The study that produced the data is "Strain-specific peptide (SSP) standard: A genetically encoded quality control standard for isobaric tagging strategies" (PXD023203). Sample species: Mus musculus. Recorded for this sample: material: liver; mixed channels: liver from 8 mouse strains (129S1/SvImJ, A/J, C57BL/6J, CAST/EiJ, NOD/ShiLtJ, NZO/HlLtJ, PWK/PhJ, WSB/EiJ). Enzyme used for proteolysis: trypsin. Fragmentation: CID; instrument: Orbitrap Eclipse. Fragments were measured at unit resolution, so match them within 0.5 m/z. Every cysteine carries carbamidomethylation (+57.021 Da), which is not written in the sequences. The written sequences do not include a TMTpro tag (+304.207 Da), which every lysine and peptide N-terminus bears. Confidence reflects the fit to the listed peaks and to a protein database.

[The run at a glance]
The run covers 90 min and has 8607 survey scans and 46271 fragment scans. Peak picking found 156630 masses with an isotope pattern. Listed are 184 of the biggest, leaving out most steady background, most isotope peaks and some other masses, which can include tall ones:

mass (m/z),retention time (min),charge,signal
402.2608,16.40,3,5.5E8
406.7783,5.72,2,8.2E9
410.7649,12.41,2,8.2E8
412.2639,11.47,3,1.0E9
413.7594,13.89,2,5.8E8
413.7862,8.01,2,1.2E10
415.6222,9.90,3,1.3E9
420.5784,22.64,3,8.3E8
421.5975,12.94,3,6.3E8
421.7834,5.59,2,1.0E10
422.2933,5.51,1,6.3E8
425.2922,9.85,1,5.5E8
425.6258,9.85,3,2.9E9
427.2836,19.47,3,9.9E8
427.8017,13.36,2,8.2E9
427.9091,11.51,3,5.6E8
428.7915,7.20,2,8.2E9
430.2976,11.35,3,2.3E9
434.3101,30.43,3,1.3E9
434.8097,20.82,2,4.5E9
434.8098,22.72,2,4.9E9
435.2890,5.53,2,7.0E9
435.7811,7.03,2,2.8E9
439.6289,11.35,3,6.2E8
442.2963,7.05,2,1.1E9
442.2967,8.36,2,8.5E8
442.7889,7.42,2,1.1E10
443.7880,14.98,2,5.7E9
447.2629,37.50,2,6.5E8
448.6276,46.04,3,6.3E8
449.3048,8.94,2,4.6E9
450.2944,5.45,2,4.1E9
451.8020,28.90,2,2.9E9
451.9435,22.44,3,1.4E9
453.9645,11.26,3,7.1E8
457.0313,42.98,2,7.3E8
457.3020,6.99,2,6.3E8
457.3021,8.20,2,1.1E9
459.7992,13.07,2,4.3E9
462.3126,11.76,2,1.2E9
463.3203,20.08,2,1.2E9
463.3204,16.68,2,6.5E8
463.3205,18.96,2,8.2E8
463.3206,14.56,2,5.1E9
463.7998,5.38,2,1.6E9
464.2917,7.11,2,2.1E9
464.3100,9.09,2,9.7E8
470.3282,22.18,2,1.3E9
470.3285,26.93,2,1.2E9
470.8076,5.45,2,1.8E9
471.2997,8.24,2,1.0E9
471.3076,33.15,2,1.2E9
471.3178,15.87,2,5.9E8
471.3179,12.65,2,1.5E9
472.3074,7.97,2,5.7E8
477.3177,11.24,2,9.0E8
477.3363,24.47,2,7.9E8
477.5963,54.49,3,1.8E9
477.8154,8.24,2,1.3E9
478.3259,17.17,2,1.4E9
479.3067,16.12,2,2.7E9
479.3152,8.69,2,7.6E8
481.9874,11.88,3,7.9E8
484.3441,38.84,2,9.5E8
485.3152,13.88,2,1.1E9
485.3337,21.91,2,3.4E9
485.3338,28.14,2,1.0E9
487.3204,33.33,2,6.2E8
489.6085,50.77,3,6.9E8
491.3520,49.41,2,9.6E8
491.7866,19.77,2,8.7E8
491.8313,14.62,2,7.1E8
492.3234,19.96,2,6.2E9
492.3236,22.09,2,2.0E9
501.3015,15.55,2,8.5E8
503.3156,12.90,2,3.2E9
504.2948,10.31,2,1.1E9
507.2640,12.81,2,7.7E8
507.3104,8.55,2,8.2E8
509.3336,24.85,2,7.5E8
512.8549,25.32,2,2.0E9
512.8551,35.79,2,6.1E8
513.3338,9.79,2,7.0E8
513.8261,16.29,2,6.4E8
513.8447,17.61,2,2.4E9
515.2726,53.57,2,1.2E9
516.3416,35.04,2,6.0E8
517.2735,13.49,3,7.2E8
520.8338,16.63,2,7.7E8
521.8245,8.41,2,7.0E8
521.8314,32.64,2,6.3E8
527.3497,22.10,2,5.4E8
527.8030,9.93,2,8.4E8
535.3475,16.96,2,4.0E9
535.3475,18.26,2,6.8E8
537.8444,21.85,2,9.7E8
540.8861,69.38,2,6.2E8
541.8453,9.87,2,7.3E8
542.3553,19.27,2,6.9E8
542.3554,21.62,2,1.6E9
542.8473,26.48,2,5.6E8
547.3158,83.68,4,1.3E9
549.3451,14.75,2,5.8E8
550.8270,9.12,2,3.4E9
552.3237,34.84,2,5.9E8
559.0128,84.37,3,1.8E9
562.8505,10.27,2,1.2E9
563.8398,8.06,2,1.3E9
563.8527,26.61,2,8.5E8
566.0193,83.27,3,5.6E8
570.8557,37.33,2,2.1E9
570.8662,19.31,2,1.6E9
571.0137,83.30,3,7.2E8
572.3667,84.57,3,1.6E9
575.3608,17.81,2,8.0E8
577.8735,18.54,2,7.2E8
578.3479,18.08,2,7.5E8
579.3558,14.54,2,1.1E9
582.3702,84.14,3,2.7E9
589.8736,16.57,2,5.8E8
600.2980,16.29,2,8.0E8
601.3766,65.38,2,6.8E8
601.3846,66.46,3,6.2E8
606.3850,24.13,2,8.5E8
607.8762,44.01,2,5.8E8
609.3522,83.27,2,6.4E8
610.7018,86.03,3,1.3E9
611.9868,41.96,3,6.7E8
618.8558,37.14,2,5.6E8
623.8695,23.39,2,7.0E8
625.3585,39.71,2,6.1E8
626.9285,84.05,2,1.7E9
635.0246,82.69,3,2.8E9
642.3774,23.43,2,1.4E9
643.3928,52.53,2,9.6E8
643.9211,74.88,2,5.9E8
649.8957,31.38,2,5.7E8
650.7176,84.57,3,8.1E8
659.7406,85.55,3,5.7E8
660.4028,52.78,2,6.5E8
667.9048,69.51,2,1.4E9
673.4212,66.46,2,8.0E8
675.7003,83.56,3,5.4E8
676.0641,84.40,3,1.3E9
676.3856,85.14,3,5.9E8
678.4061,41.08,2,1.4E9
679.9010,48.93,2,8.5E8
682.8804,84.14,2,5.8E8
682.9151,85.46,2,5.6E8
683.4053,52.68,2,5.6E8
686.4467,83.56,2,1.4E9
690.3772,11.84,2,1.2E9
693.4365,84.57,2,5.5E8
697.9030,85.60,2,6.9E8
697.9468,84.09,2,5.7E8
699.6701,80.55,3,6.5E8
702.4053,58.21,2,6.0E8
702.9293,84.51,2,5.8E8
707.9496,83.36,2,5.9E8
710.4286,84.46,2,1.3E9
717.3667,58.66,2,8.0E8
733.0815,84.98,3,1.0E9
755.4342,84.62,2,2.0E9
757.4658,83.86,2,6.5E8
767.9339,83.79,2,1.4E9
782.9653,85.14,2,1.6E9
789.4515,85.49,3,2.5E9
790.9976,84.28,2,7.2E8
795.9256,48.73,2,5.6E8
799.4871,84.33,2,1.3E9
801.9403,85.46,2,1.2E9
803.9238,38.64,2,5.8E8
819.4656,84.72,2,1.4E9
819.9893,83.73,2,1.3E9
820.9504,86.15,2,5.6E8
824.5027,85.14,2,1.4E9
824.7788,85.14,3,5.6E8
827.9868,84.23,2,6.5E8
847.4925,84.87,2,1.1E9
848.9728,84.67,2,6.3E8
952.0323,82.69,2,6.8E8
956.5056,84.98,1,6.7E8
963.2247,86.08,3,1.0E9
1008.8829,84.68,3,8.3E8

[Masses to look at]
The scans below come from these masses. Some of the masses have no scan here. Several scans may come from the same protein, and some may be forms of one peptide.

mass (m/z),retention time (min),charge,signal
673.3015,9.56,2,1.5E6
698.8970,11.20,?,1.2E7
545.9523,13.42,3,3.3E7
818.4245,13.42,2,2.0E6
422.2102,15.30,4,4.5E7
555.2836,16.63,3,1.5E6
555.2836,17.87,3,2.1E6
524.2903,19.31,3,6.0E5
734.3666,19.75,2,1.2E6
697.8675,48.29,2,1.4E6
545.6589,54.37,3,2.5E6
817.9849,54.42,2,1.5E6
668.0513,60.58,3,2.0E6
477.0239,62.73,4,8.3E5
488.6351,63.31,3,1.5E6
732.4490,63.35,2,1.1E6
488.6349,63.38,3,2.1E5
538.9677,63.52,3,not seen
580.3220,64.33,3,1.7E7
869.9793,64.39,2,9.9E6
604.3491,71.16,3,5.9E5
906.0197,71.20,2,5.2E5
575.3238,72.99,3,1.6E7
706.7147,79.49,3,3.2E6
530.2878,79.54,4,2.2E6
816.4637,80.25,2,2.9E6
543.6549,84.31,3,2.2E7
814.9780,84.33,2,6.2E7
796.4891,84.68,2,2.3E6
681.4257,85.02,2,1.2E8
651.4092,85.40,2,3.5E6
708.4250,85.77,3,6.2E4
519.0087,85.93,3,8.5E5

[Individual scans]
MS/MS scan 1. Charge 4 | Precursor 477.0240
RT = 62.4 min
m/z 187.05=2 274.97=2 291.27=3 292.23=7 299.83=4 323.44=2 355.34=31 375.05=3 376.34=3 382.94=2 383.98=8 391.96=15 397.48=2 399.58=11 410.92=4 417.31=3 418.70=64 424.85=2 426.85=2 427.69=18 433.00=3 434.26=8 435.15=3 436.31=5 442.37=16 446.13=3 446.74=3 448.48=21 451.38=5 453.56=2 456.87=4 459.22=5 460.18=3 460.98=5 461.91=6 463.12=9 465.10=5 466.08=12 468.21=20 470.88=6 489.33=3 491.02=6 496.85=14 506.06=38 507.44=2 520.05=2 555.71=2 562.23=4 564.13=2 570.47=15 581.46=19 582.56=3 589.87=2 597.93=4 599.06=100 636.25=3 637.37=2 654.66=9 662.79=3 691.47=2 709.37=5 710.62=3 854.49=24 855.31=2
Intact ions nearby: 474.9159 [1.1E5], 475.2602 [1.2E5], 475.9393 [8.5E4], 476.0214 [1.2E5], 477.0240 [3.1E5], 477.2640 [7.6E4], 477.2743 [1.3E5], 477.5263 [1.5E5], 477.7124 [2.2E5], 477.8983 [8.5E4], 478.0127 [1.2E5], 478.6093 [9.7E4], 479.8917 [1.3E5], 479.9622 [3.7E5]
Ions assigned: y1 +K = 451.38; y4^2+ +PHP = 391.96; y7^2+ +EDL = 570.47; y8^2+ +G = 599.06; y8^3+ = 399.58; y9^3+ +Q = 442.37; b2 +IY = 581.46; b3 +Q = 709.37; b3^2+ = 355.34; b4^2+ +G = 383.98; y1-17 = 434.26; y5^2+ or b5^2+ = 448.48; y6^2+ or b6^2+ = 506.06; y1-17 M+1 = 435.15; b2 M+1 = 582.56
Assignment: IYQGEDLPHPK
P(correct): 99%

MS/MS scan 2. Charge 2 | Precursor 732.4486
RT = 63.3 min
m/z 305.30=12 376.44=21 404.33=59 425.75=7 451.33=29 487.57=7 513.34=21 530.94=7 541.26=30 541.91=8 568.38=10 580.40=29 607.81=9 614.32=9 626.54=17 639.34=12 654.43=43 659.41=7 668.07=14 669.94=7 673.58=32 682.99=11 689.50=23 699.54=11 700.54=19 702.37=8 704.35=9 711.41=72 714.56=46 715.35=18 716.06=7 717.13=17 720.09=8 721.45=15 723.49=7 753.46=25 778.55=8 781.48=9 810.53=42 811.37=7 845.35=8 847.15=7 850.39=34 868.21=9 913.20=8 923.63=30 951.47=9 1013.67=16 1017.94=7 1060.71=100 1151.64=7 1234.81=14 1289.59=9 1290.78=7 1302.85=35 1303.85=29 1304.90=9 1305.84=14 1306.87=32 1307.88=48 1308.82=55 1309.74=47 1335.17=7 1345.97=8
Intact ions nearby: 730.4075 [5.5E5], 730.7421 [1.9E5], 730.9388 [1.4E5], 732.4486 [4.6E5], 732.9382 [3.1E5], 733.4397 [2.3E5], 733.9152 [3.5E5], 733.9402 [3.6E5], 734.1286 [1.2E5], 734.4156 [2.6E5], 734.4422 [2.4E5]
Ions assigned: y1 +K = 451.33; y2 +E = 580.40; y3 +M = 711.41; y4 +V = 810.53; y5 +L = 923.63; y6 +H = 1060.71; y6^2+ = 530.94; b1 +V = 404.33; b2 +H = 541.26; b3 +L = 654.43; b4 +V = 753.46; b6 +ME = 1013.67; a1 = 376.44; a2 = 513.34; a3 = 626.54; prec-18^2+ = 723.49; y4 M+1 = 811.37
Assignment: VHLVMEK
P(correct): 99%

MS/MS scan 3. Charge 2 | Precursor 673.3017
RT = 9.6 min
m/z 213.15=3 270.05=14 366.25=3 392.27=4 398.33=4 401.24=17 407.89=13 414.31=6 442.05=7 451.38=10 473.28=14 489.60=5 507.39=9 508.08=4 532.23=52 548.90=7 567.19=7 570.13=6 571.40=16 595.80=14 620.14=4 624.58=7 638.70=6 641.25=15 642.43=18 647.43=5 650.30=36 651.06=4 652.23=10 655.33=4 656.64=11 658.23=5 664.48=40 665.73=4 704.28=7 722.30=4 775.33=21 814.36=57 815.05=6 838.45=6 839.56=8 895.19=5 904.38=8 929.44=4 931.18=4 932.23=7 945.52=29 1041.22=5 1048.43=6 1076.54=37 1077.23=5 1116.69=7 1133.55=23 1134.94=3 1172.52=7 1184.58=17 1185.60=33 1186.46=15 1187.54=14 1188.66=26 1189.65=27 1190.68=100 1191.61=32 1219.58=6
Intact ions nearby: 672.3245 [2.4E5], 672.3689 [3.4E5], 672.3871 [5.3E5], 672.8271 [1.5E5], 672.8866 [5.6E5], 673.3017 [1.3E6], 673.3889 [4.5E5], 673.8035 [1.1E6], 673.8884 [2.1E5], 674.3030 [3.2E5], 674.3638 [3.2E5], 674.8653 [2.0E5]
Ions assigned: y2 +GH = 213.15; y3 +G = 270.05; y4 +M = 401.24; y5 +M = 532.23; y7 +GD = 704.28; y8 +A = 775.33; y9 +E = 904.38; b2 +HE = 571.40; b3 +A = 642.43; b5 +GD = 814.36; b5^2+ = 407.89; b6 +M = 945.52; b6^2+ = 473.28; b7 +M = 1076.54; b8 +G = 1133.55; b9 +G = 1190.68; b9^2+ = 595.80; b9-18 = 1172.52; a1 = 414.31; prec-18^2+ = 664.48; b9 M+1 = 1191.61
Assignment: HEAGDMMGGH
P(correct): 99%

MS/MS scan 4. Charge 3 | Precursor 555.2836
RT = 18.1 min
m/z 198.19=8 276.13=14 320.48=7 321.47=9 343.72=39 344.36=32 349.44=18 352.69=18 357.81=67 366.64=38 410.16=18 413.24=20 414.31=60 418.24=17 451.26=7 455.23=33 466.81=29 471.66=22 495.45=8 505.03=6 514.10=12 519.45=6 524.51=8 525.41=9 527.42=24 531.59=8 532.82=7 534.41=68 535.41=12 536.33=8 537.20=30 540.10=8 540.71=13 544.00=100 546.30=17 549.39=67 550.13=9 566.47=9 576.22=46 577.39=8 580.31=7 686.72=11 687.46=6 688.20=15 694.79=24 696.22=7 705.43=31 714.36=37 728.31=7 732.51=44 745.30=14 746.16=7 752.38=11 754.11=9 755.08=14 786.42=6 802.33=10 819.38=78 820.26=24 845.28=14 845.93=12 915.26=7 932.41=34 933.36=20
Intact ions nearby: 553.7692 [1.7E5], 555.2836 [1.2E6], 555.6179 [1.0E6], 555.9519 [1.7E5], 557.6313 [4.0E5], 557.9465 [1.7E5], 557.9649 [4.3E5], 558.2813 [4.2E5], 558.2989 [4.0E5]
Ions assigned: y2 +TR = 276.13; y3 +H = 413.24; y4 +Y = 576.22; y5 +E = 705.43; y6 +N = 819.38; y6^2+ = 410.16; y7 +L = 932.41; y7^2+ = 466.81; b2 +S[+27.9949]N = 534.41; b4 +PT = 732.51; b5 +L = 845.28; b9^2+ = 694.79; b10^2+ +T = 745.30; b4-18 = 714.36; b5-18^2+ = 414.31; prec-18^3+ = 549.39; b2 M+1 = 535.41; y4 M+1 = 577.39; y6 M+1 = 820.26; y7 M+1 = 933.36
Assignment: S[+27.9949]NPTLNEYHTR
P(correct): 80%
Close rivals: SNPT[+27.9949]LNEYHTR (5%)
Positional isomers that this scan does not fully resolve.

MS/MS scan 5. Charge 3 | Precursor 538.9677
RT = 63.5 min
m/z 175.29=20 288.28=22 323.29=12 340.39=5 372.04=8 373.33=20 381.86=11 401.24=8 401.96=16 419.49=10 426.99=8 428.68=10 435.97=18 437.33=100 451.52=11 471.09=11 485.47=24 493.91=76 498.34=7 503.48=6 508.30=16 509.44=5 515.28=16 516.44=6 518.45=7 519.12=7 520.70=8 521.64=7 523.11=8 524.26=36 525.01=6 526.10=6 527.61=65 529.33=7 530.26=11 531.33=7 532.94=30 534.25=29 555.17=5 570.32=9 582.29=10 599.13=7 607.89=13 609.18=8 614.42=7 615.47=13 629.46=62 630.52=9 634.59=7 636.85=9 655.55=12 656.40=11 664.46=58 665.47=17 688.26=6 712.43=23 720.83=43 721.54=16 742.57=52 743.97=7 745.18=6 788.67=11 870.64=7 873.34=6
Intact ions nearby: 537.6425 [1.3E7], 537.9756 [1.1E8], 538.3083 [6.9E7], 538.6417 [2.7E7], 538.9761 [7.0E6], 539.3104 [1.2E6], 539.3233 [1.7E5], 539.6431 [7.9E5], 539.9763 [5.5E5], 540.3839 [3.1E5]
Ions assigned: y1 +R = 175.29; y2 +I = 288.28; y3 +L = 401.24; y4 +N = 515.28; y5 +N = 629.46; y6 +L = 742.57; y6^2+ = 372.04; y7 +Q = 870.64; y7^2+ = 435.97; b1 +N = 419.49; b2 +D = 534.25; b5 +PNQ = 873.34; b5^2+ = 437.33; b6^2+ +L = 493.91; b8^2+ +NN = 607.89; b9^2+ +L = 664.46; b10^2+ +I = 720.83; y4-17 = 498.34; b3-17 = 614.42; b9-18^2+ = 655.55; y4 M+1 = 516.44; y5 M+1 = 630.52
Assignment: NDPNQLNNLIR
P(correct): 99%

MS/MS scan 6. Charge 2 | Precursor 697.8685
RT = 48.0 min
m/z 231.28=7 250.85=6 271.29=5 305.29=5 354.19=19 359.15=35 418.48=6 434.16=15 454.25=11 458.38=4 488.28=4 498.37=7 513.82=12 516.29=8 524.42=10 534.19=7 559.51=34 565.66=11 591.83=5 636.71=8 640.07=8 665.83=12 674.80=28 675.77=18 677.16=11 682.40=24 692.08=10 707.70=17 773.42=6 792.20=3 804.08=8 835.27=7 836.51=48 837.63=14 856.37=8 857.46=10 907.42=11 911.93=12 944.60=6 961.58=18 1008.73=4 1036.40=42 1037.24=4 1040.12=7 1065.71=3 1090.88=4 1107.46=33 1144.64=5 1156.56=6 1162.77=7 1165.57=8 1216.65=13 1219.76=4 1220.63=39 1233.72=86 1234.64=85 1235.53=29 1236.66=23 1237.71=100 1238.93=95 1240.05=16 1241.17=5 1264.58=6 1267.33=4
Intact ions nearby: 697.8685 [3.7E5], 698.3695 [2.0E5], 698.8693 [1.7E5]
Ions assigned: y3 +ALR = 359.15; y4 +E = 488.28; y5 +A = 559.51; y9 = 961.58; b1 +E = 434.16; b5 = 836.51; b6 +A = 907.42; b7 +E = 1036.40; b8 +A = 1107.46; b9 +L = 1220.63; y9-17 = 944.60; b5 M+1 = 837.63; b7 M+1 = 1037.24
Assignment: EMAAEAEALR
P(correct): 99%

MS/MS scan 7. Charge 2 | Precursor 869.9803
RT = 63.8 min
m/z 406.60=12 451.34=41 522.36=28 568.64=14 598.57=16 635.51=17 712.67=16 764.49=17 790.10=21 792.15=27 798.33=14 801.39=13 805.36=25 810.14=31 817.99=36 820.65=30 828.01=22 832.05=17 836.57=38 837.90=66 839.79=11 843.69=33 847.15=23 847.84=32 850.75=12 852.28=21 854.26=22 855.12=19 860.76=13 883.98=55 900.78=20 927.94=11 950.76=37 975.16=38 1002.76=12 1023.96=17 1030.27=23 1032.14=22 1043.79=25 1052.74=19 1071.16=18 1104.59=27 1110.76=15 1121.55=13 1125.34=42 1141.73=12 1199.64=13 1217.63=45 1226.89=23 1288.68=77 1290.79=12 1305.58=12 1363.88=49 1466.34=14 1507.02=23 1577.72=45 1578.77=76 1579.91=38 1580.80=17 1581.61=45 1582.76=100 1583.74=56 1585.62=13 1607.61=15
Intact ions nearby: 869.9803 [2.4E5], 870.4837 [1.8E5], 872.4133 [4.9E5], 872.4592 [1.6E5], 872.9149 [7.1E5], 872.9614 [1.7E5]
Ions assigned: y1 +K = 451.34; y2 +A = 522.36; y3 +L = 635.51; y4 +E = 764.49; y9 = 1363.88; b7 = 1104.59; b8 +L = 1217.63; b9 +A = 1288.68; b8-18 = 1199.64
Assignment: AYGSYEELAK
P(correct): 95%

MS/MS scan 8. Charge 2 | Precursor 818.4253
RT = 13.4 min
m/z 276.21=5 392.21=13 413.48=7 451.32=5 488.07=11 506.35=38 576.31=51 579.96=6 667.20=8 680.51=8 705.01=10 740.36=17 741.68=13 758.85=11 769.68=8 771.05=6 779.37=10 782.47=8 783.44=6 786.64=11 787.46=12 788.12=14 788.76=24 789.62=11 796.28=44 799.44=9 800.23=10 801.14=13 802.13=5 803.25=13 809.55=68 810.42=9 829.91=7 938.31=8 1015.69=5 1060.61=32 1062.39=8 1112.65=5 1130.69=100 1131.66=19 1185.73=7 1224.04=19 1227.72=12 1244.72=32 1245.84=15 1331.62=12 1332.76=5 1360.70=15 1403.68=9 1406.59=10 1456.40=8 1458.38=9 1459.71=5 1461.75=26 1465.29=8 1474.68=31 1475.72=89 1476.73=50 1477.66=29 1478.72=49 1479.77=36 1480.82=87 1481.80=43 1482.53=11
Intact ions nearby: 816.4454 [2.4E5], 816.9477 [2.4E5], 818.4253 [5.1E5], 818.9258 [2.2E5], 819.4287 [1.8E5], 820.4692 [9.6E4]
Ions assigned: y2 +TR = 276.21; y4 +YH = 576.31; y9 = 1130.69; y10 +N = 1244.72; b1 +S = 392.21; b2 +N = 506.35; b7 = 1060.61; b9 +YH = 1360.70; b10 +T = 1461.75; y8-18 = 1015.69; y9-18 = 1112.65; y10-17 = 1227.72; b5-18 = 799.44; prec-18^2+ = 809.55; y9 M+1 = 1131.66; y10 M+1 = 1245.84
Assignment: SNPTLNEYHTR
P(correct): 99%

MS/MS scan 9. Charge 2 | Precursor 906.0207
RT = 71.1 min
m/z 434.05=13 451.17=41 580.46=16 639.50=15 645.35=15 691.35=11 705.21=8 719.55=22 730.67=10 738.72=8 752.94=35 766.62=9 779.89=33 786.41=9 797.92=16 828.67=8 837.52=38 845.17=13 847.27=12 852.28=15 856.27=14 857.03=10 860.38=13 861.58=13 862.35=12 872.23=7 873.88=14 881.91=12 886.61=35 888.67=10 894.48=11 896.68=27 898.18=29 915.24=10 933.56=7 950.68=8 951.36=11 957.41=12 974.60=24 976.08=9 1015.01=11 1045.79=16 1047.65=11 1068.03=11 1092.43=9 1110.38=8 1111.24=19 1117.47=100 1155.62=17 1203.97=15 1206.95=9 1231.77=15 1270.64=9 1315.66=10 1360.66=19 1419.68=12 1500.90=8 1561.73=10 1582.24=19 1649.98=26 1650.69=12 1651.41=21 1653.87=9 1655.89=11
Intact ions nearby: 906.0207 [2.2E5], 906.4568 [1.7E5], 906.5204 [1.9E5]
Ions assigned: y1 +K = 451.17; y2 +E = 580.46; y3 +W = 766.62; y4 +A = 837.52; y5 +L = 950.68; y10 = 1419.68; b4 = 719.55; b7 +AAL = 974.60; b8 +A = 1045.79; b9 +W = 1231.77; b10 +E = 1360.66; y5-17 = 933.56; a4 = 691.35
Assignment: SQQAAALAWEK
P(correct): 99%

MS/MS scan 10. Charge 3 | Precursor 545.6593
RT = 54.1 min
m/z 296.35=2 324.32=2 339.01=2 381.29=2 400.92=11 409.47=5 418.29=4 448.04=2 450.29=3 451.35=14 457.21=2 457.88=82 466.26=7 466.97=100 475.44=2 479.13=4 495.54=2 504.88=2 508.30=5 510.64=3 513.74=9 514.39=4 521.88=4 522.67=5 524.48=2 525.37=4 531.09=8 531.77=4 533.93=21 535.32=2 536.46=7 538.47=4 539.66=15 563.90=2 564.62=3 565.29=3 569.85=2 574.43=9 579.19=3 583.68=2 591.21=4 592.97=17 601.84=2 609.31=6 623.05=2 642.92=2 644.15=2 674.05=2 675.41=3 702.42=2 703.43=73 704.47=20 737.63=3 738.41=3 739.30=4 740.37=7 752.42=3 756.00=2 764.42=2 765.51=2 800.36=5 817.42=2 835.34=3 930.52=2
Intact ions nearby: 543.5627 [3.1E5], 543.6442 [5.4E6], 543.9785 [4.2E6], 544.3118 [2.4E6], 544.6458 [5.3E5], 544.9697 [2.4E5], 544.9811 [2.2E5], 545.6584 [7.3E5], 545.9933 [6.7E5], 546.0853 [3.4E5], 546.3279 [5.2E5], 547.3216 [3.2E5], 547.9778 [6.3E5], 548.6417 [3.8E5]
Ions assigned: y1 +K = 451.35; y3 +GT = 609.31; y5^2+ +PE = 418.29; y6^2+ +P = 466.97; b3 +GIV = 574.43; b4 +E = 703.43; b5^2+ +P = 400.92; b7^2+ +PE = 513.74; b9^2+ +GT = 592.97; y2-17 = 535.32; y6-18^2+ = 457.88; prec-18^3+ = 539.66; b4 M+1 = 704.47
Assignment: GIVEPPEGTK
P(correct): 99%

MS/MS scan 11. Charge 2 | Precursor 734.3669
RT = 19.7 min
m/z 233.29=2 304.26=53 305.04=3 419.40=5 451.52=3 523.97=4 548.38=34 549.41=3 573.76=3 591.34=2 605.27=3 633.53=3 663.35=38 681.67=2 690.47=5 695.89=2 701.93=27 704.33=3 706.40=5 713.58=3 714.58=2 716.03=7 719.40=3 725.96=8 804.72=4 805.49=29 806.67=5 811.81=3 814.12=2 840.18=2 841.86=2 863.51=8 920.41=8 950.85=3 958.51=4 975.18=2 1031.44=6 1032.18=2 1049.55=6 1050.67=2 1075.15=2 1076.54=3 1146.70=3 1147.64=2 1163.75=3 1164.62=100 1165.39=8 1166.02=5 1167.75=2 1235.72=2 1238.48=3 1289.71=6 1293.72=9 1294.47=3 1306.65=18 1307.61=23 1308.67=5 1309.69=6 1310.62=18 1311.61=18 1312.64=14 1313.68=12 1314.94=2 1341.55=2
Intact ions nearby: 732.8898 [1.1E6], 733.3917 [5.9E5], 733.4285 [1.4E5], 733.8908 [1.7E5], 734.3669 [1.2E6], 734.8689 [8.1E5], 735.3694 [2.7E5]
Ions assigned: y2 +ER = 304.26; y5 +SVD = 605.27; y7 +SL = 805.49; y8 +D = 920.41; b2 +NE = 548.38; b3 +D = 663.35; b5 +SL = 863.51; b8 +SVD = 1164.62; b9 +E = 1293.72; y9-18 = 1031.44; b8-18 = 1146.70; b2 M+1 = 549.41; y7 M+1 = 806.67
Assignment: NEDSLSVDER
P(correct): 99%

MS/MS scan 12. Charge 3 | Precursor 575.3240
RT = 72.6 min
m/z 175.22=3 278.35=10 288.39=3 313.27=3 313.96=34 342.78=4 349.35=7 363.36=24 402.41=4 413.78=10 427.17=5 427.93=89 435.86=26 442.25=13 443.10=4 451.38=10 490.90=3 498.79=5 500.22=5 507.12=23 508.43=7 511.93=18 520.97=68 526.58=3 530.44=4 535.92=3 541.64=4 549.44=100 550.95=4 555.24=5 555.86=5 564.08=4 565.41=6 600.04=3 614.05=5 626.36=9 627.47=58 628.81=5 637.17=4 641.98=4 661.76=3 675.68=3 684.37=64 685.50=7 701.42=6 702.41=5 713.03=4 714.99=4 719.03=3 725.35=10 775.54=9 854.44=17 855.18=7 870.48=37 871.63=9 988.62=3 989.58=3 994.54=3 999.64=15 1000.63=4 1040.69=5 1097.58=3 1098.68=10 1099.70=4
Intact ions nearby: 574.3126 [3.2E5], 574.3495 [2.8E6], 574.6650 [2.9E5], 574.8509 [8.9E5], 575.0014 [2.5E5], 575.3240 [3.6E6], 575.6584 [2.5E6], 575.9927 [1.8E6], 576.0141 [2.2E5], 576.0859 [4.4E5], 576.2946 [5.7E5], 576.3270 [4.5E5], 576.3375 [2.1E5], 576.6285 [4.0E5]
Ions assigned: y1 +R = 175.22; y2 +I = 288.39; y3 +N = 402.41; y4 +Q = 530.44; y5 +P = 627.47; y6 +G = 684.37; y6^2+ = 342.78; y7 +W = 870.48; y7^2+ = 435.86; y8 +E = 999.64; y8^2+ = 500.22; y9 +V = 1098.68; y11^2+ +LA = 641.98; b1 +H = 442.25; b2 +L = 555.24; b2^2+ = 278.35; b3 +A = 626.36; b3^2+ = 313.96; b4 +V = 725.35; b4^2+ = 363.36; b5 +E = 854.44; b5^2+ = 427.93; b6 +W = 1040.69; b6^2+ = 520.97; b7 +G = 1097.58; b7^2+ = 549.44; b10^2+ +PQN = 719.03; b11^2+ +I = 775.54; b6-18^2+ = 511.93; b1 M+1 = 443.10; y6 M+1 = 685.50; y7 M+1 = 871.63; y8 M+1 = 1000.63; y9 M+1 = 1099.70
Assignment: HLAVEWGPQNIR
P(correct): 99%

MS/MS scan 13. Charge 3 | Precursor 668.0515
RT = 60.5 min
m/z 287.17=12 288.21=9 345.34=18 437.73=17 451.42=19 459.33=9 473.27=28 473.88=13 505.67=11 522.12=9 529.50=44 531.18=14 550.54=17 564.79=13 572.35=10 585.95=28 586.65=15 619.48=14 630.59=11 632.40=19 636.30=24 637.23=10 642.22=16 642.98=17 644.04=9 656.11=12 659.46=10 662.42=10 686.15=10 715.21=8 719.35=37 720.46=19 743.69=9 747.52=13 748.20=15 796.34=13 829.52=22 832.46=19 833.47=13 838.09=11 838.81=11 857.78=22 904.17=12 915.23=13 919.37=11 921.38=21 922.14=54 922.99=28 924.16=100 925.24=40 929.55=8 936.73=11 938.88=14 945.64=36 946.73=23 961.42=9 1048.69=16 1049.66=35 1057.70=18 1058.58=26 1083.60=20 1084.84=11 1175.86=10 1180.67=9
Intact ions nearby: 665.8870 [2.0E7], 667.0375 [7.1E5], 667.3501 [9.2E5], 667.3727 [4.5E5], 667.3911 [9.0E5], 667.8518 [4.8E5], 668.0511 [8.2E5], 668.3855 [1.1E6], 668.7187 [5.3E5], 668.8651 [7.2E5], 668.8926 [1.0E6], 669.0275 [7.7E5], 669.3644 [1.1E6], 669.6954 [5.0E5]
Ions assigned: y3 +GLR = 345.34; y6 +GTE = 632.40; y7 +S = 719.35; y8 +I = 832.46; y11 +PGA = 1057.70; y11^2+ = 529.50; y12^2+ +A = 564.79; b6 = 945.64; b7^2+ +P = 522.12; b8^2+ +G = 550.54; b9^2+ +A = 585.95; b11^2+ +IS = 686.15; b14^2+ +GTE = 829.52; prec-18^3+ = 662.42; y7 M+1 = 720.46; b6 M+1 = 946.73
Assignment: RVNSLAPGAISGTEGLR
P(correct): 99%

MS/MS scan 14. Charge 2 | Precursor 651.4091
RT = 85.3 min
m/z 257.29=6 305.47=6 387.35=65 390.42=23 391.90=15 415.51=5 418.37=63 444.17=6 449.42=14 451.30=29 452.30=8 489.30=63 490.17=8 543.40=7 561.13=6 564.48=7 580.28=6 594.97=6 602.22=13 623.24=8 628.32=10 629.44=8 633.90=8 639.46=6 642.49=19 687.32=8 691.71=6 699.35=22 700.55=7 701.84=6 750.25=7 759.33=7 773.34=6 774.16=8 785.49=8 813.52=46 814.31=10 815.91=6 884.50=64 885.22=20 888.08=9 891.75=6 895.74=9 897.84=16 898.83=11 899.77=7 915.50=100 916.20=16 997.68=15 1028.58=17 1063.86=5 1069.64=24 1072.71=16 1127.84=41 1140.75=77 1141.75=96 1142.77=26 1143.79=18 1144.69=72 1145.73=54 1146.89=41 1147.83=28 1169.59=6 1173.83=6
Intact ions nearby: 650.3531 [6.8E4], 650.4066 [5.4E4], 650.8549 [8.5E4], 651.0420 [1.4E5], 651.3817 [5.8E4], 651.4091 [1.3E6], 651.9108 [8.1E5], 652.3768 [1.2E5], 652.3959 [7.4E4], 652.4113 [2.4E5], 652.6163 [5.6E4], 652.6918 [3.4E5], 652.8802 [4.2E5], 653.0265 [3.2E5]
Ions assigned: y3 +LVR = 387.35; y7 = 813.52; y8 +A = 884.50; b1 +L = 418.37; b2 +A = 489.30; b6 = 915.50; b7 +L = 1028.58; b8 +V = 1127.84; y2-17 = 257.29; a1 = 390.42; b4 or y6-17 = 699.35; prec-18^2+ = 642.49; b2 M+1 = 490.17
Assignment: LAPITDLVR
P(correct): 99%

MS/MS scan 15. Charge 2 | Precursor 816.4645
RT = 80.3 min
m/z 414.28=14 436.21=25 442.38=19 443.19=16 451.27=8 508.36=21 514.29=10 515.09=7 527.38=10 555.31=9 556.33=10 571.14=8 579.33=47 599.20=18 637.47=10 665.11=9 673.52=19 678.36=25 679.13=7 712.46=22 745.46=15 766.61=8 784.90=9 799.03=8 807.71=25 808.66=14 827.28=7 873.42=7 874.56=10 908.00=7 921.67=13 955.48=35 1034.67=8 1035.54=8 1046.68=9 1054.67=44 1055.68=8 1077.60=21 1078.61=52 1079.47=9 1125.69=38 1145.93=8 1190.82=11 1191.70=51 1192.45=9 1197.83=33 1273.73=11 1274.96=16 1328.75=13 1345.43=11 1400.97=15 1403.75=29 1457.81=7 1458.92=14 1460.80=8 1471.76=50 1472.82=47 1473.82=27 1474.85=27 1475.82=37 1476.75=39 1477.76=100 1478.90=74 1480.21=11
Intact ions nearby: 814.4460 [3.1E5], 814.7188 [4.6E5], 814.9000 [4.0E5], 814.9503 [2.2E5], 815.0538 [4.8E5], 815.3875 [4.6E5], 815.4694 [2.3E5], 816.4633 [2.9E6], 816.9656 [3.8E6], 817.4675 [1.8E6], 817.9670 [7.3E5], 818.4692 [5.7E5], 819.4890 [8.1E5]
Ions assigned: y7 = 745.46; y8 +Q = 873.42; y10 +GF = 1077.60; y11 +L = 1190.82; b1 +H = 442.38; b2 +L = 555.31; b9 = 1273.73; b9^2+ = 637.47; b11 +AL = 1457.81; a1 = 414.28; a2 = 527.38; prec-18^2+ = 807.71
Assignment: HLGFQSAVEALR
P(correct): 90%

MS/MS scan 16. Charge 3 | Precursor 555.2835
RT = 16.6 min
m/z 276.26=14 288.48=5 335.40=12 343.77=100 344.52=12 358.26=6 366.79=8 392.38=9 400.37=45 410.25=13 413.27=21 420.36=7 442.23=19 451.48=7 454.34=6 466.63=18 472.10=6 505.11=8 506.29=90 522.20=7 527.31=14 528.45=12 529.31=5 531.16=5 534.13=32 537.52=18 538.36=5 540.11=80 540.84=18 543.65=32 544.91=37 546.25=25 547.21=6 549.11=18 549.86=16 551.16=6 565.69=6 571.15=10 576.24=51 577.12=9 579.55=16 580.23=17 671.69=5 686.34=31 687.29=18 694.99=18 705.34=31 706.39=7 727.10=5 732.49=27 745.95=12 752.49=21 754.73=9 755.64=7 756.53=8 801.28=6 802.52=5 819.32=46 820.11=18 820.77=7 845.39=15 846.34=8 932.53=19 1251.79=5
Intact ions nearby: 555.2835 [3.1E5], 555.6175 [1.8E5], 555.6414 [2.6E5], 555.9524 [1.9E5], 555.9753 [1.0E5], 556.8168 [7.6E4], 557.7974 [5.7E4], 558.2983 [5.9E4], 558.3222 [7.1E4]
Against scan 8, this peptide measures about 27.99 Da heavier. The peaks in common include that scan's b1, b2, y2 and y4.
Ions assigned: y2 +TR = 276.26; y3 +H = 413.27; y4 +Y = 576.24; y5 +E = 705.34; y6 +N = 819.32; y6^2+ = 410.25; y7 +L = 932.53; y7^2+ = 466.63; y8^2+ +T[+27.9949] = 531.16; y9^2+ +P = 580.23; b1 +S = 392.38; b2 +N = 506.29; b4 +PT[+27.9949] = 732.49; b5 +L = 845.39; b7^2+ +NE = 544.91; b8 +Y = 1251.79; b9^2+ +H = 694.99; y6-18 = 801.28; y4 M+1 = 577.12; y5 M+1 = 706.39; b5 M+1 = 846.34
Assignment: SNPT[+27.9949]LNEYHTR
P(correct): 75%
Close rivals: S[+27.9949]NPTLNEYHTR (15%)
Positional isomers that this scan does not fully resolve.

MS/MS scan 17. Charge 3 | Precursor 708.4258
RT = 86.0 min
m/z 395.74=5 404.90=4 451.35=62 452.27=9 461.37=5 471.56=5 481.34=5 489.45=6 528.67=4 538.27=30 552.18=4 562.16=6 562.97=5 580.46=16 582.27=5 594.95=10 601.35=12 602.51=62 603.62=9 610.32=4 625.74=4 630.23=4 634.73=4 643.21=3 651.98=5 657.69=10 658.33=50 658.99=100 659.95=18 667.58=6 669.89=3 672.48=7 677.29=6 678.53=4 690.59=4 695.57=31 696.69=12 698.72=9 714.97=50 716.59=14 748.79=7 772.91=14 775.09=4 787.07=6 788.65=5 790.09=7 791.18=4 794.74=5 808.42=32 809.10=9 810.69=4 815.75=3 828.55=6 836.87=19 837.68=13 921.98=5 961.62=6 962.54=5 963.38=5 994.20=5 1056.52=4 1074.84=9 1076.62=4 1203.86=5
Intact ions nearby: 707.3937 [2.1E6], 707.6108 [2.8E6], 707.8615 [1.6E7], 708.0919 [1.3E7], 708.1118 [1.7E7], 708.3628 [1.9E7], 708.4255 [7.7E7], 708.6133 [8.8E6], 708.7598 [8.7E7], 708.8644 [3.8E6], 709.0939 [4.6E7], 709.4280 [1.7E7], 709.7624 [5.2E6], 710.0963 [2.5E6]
Ions assigned: y1 +K = 451.35; y2 +E = 580.46; y3 +D = 695.57; y4 +I = 808.42; b2 +AI = 489.45; b3 +L = 602.51; b6 +PFD = 961.62; b6^2+ = 481.34; b7 +L = 1074.84; b7^2+ = 538.27; b9^2+ +QI = 658.33; b10^2+ +I = 714.97; b11^2+ +D = 772.91; b12^2+ +E = 836.87; y11-18^2+ = 809.10; y1 M+1 = 452.27; b3 M+1 = 603.62; y3 M+1 = 696.69
Assignment: AILPFDLQIIDEK
P(correct): 99%

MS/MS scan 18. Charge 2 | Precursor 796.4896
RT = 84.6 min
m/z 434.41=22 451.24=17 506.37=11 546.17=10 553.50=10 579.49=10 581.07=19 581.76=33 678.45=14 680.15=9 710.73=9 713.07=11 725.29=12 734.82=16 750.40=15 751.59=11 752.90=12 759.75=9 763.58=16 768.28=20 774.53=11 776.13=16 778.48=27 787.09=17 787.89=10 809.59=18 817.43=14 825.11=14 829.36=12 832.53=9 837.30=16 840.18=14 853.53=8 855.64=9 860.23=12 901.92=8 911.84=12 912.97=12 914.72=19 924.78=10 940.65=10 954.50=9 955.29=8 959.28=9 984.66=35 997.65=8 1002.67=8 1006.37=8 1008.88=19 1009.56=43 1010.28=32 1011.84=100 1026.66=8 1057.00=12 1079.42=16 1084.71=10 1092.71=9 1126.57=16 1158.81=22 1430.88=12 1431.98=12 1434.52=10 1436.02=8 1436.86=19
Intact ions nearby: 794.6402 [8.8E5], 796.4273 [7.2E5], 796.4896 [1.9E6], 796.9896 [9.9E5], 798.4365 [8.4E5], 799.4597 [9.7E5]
Ions assigned: y1 +K = 451.24; y6 = 914.72; y7 +P = 1011.84; y8 +F = 1158.81; b1 +E = 434.41; b2 +F = 581.76; b3 +P = 678.45; b7 = 1084.71; a2 = 553.50
Assignment: EFPPPVLGK
P(correct): 98%

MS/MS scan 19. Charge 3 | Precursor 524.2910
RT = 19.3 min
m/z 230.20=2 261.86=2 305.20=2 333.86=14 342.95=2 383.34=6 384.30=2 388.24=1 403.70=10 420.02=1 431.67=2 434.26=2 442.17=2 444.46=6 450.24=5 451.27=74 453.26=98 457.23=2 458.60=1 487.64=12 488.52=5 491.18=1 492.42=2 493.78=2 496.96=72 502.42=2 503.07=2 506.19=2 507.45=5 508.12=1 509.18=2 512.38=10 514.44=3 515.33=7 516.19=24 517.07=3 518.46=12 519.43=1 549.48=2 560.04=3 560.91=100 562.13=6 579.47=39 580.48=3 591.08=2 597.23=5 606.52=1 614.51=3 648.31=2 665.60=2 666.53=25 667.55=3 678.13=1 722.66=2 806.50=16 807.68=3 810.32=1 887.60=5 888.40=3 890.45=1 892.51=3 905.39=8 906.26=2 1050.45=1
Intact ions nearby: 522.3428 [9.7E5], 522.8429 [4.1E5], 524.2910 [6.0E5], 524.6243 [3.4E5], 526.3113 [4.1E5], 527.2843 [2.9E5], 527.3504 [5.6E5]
Ions assigned: y1 +K = 451.27; y3 +GA = 579.47; y4 +S = 666.53; y4^2+ = 333.86; y5^2+ +V = 383.34; b4 = 806.50; b4^2+ = 403.70; b5 +V = 905.39; b5^2+ = 453.26; b6^2+ +S = 496.96; b8^2+ +GA = 560.91; b5-18 = 887.60; b5-18^2+ = 444.46; b6-18^2+ = 487.64; b7-18^2+ = 516.19; prec-18^3+ = 518.46; y3 M+1 = 580.48; y4 M+1 = 667.55; b4 M+1 = 807.68; b5-18 M+1 = 888.40; b5 M+1 = 906.26
Assignment: S[+27.9949]EEQVSGAK
P(correct): 90%

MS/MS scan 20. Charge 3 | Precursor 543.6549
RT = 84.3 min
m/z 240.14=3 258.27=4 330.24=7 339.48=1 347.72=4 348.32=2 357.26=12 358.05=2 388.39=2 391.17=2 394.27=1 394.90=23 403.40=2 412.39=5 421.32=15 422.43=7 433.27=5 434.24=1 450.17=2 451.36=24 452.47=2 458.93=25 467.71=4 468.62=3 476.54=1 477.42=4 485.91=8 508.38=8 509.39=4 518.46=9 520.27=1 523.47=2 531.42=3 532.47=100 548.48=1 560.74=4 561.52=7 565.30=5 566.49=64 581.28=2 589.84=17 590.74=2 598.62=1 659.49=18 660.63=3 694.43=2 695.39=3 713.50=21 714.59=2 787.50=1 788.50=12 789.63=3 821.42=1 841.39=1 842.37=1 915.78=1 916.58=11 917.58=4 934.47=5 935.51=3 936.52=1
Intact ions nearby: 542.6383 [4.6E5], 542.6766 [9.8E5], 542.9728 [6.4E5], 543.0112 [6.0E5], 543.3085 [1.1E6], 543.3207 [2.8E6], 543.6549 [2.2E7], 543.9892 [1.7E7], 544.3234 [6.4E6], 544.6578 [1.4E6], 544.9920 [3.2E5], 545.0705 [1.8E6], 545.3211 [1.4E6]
Ions assigned: y1 +K = 451.36; y2 +D = 566.49; y3 +F = 713.50; y3^2+ = 357.26; y4^2+ +Q = 421.32; y5^2+ +E = 485.91; b1 +Q = 433.27; b3 +LL = 659.49; b4 +E = 788.50; b4^2+ = 394.90; b5 +Q = 916.58; b5^2+ = 458.93; b6^2+ +F = 532.47; a2 = 518.46; b7^2+ or y7-18^2+ = 589.84; b1 M+1 = 434.24; y1 M+1 = 452.47; b3 M+1 = 660.63; y3 M+1 = 714.59; b4 M+1 = 789.63; b5 M+1 = 917.58
Assignment: QLLEQFDK
P(correct): 99%

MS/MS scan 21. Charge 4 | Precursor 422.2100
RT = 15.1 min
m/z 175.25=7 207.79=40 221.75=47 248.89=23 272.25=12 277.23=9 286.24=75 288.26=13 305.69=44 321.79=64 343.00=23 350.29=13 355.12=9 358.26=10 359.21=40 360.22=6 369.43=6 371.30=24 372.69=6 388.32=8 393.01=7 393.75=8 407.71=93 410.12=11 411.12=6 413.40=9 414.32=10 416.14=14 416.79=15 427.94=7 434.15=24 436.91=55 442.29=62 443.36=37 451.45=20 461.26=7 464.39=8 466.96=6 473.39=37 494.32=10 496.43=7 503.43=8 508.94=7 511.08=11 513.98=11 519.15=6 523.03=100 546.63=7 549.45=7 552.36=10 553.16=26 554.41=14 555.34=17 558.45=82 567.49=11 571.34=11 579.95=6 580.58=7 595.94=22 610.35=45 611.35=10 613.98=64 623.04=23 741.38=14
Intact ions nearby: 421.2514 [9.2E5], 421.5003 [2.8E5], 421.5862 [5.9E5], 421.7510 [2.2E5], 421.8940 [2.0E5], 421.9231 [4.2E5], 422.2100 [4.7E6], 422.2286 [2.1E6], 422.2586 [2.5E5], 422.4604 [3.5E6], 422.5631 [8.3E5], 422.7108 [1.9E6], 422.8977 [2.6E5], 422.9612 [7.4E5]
Relative to scan 3, the neutral mass is about 340.22 Da heavier. Shared peaks include that scan's b2, b5^2+, b6^2+ and b9^2+. Shifted by that mass: scan 3's y3 to 610.35 (y6 here), y4 to 741.38 (y7 here).
Ions assigned: y1 +R = 175.25; y2 +I = 288.26; y3 +A = 359.21; y4 +H = 496.43; y4^2+ = 248.89; y6 +GG = 610.35; y6^2+ = 305.69; y7 +M = 741.38; y7^2+ = 371.30; y8^2+ +M = 436.91; y9^2+ +D = 494.32; y10^2+ +G = 523.03; y11^2+ +A = 558.45; y12^2+ +E = 623.04; b1 +H = 442.29; b1^2+ = 221.75; b2 +E = 571.34; b2^2+ = 286.24; b3^2+ +A = 321.79; b4^2+ +G = 350.29; b5^2+ +D = 407.71; b6^2+ +M = 473.39; b8^2+ +MG = 567.49; b9^2+ +G = 595.94; b6-18^2+ = 464.39; a1 = 414.32; y5^2+ or b2-18^2+ = 277.23; y5 or b2-18 = 553.16; y3 M+1 = 360.22; y6 M+1 = 611.35
Assignment: HEAGDMMGGHAIR
P(correct): 99%

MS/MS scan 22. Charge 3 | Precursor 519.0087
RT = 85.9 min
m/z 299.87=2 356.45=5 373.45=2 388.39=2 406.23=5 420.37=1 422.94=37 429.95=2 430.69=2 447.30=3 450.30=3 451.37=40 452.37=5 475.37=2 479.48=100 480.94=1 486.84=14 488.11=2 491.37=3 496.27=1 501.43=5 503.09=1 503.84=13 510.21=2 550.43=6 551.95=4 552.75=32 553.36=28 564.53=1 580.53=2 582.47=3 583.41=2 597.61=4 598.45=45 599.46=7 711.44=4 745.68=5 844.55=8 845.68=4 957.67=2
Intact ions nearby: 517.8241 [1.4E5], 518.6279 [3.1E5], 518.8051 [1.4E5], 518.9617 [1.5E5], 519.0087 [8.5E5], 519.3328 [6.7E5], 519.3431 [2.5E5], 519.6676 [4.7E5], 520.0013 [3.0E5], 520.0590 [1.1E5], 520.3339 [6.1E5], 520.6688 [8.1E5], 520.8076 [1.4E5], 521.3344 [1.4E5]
Ions assigned: y1 +K = 451.37; y2 +F = 598.45; y3 +L = 711.44; y3^2+ = 356.45; b4^2+ = 373.45; b5 +V = 844.55; b5^2+ = 422.94; b6 +L = 957.67; b6^2+ = 479.48; b7^2+ +F = 552.75; y1 M+1 = 452.37; y2 M+1 = 599.46; b5 M+1 = 845.68
Assignment: VIVEVLFK
P(correct): 98%

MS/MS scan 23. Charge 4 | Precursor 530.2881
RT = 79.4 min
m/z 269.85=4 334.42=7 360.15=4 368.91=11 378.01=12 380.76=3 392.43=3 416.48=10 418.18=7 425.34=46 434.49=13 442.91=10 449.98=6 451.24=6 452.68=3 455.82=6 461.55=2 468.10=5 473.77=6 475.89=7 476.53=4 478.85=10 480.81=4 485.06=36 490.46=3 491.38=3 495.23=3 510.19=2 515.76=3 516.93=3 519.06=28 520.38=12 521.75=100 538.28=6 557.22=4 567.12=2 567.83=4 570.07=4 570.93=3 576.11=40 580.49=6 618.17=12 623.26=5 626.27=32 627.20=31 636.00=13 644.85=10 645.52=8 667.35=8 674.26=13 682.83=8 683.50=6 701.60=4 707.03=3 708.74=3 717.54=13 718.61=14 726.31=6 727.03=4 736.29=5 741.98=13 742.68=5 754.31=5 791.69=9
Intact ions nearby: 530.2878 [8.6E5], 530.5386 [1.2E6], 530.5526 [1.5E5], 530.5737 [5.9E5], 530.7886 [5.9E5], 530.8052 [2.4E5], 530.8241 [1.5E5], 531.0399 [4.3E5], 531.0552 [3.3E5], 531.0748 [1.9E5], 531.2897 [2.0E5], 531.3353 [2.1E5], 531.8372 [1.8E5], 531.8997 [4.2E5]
Ions assigned: y1 +K = 451.24; y6^2+ = 519.06; y7^2+ +N = 576.11; y8^2+ +T = 626.27; b2 +SQ = 520.38; b3 +F = 667.35; b4 +S = 754.31; b6^2+ +LT = 485.06; b9^2+ +NGM = 636.00; b5^2+ or y1-17 = 434.49; b10^2+ or y10-18^2+ = 717.54
Assignment: SQFSLTNGMYPHK
P(correct): 99%

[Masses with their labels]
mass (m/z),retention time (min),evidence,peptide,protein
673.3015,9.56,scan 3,HEAGDMMGGH,Ctsb
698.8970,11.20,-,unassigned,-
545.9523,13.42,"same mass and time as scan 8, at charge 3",SNPTLNEYHTR,Apoa1
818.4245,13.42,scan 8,SNPTLNEYHTR,Apoa1
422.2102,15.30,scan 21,HEAGDMMGGHAIR,Ctsb
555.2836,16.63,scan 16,SNPT[+27.9949]LNEYHTR (site uncertain),Apoa1
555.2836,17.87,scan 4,S[+27.9949]NPTLNEYHTR (site uncertain),Apoa1
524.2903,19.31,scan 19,S[+27.9949]EEQVSGAK,Hacl1
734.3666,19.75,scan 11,NEDSLSVDER,C6
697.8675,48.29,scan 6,EMAAEAEALR,Fhit
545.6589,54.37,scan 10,GIVEPPEGTK,Cmah
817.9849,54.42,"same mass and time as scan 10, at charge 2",GIVEPPEGTK,Cmah
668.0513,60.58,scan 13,RVNSLAPGAISGTEGLR,Decr2
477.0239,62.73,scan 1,IYQGEDLPHPK,Atl3
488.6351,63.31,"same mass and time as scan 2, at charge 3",VHLVMEK,Phyh
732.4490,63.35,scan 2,VHLVMEK,Phyh
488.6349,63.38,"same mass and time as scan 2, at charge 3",VHLVMEK,Phyh
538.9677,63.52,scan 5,NDPNQLNNLIR,Cmah
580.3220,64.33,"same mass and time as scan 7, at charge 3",AYGSYEELAK,Dhdh
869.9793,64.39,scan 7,AYGSYEELAK,Dhdh
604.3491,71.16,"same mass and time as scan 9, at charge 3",SQQAAALAWEK,C6
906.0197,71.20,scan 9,SQQAAALAWEK,C6
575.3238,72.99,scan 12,HLAVEWGPQNIR,Decr2
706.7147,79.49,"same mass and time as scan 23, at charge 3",SQFSLTNGMYPHK,Rpl6
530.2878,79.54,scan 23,SQFSLTNGMYPHK,Rpl6
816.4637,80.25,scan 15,HLGFQSAVEALR,a variant or close relative of Khk
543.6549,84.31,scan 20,QLLEQFDK,Hacl1
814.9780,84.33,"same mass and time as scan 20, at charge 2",QLLEQFDK,Hacl1
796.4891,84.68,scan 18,EFPPPVLGK,Dhdh
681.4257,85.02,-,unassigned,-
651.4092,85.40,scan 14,LAPITDLVR,C6
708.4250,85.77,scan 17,AILPFDLQIIDEK,Acsm1
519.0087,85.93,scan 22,VIVEVLFK,Acsm1

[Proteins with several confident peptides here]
- Scans 3 and 21: 2 peptides of Cathepsin B (Ctsb, P10605). These scans cover residues 269-281 of its 339 residues.
- Scans 5 and 10: 2 peptides of Cytidine monophosphate-N-acetylneuraminic acid hydroxylase (Cmah, Q61419). These scans cover residues 379-389 and 419-428 of its 577 residues.
- Scans 7 and 18: 2 peptides of Trans-1,2-dihydrobenzene-1,2-diol dehydrogenase (Dhdh, Q9DBB8). These scans cover residues 54-63 and 266-274 of its 333 residues.
- Scans 9, 11 and 14: 3 peptides of Complement component C6 (C6, E9Q6D8). These scans cover residues 266-275, 449-459 and 487-495 of its 934 residues.
- Scans 12 and 13: 2 peptides of Peroxisomal 2,4-dienoyl-CoA reductase [(3E)-enoyl-CoA-producing] (Decr2, Q9WV68). These scans cover residues 191-218 of its 292 residues.
- Scans 17 and 22: 2 peptides of Acyl-coenzyme A synthetase ACSM1, mitochondrial (Acsm1, Q91VA0). These scans cover residues 297-304 and 388-400 of its 573 residues.
- Scans 19 and 20: 2 peptides of 2-hydroxyacyl-CoA lyase 1 (Hacl1, Q9QXE0). These scans cover residues 13-21 and 334-341 of its 581 residues.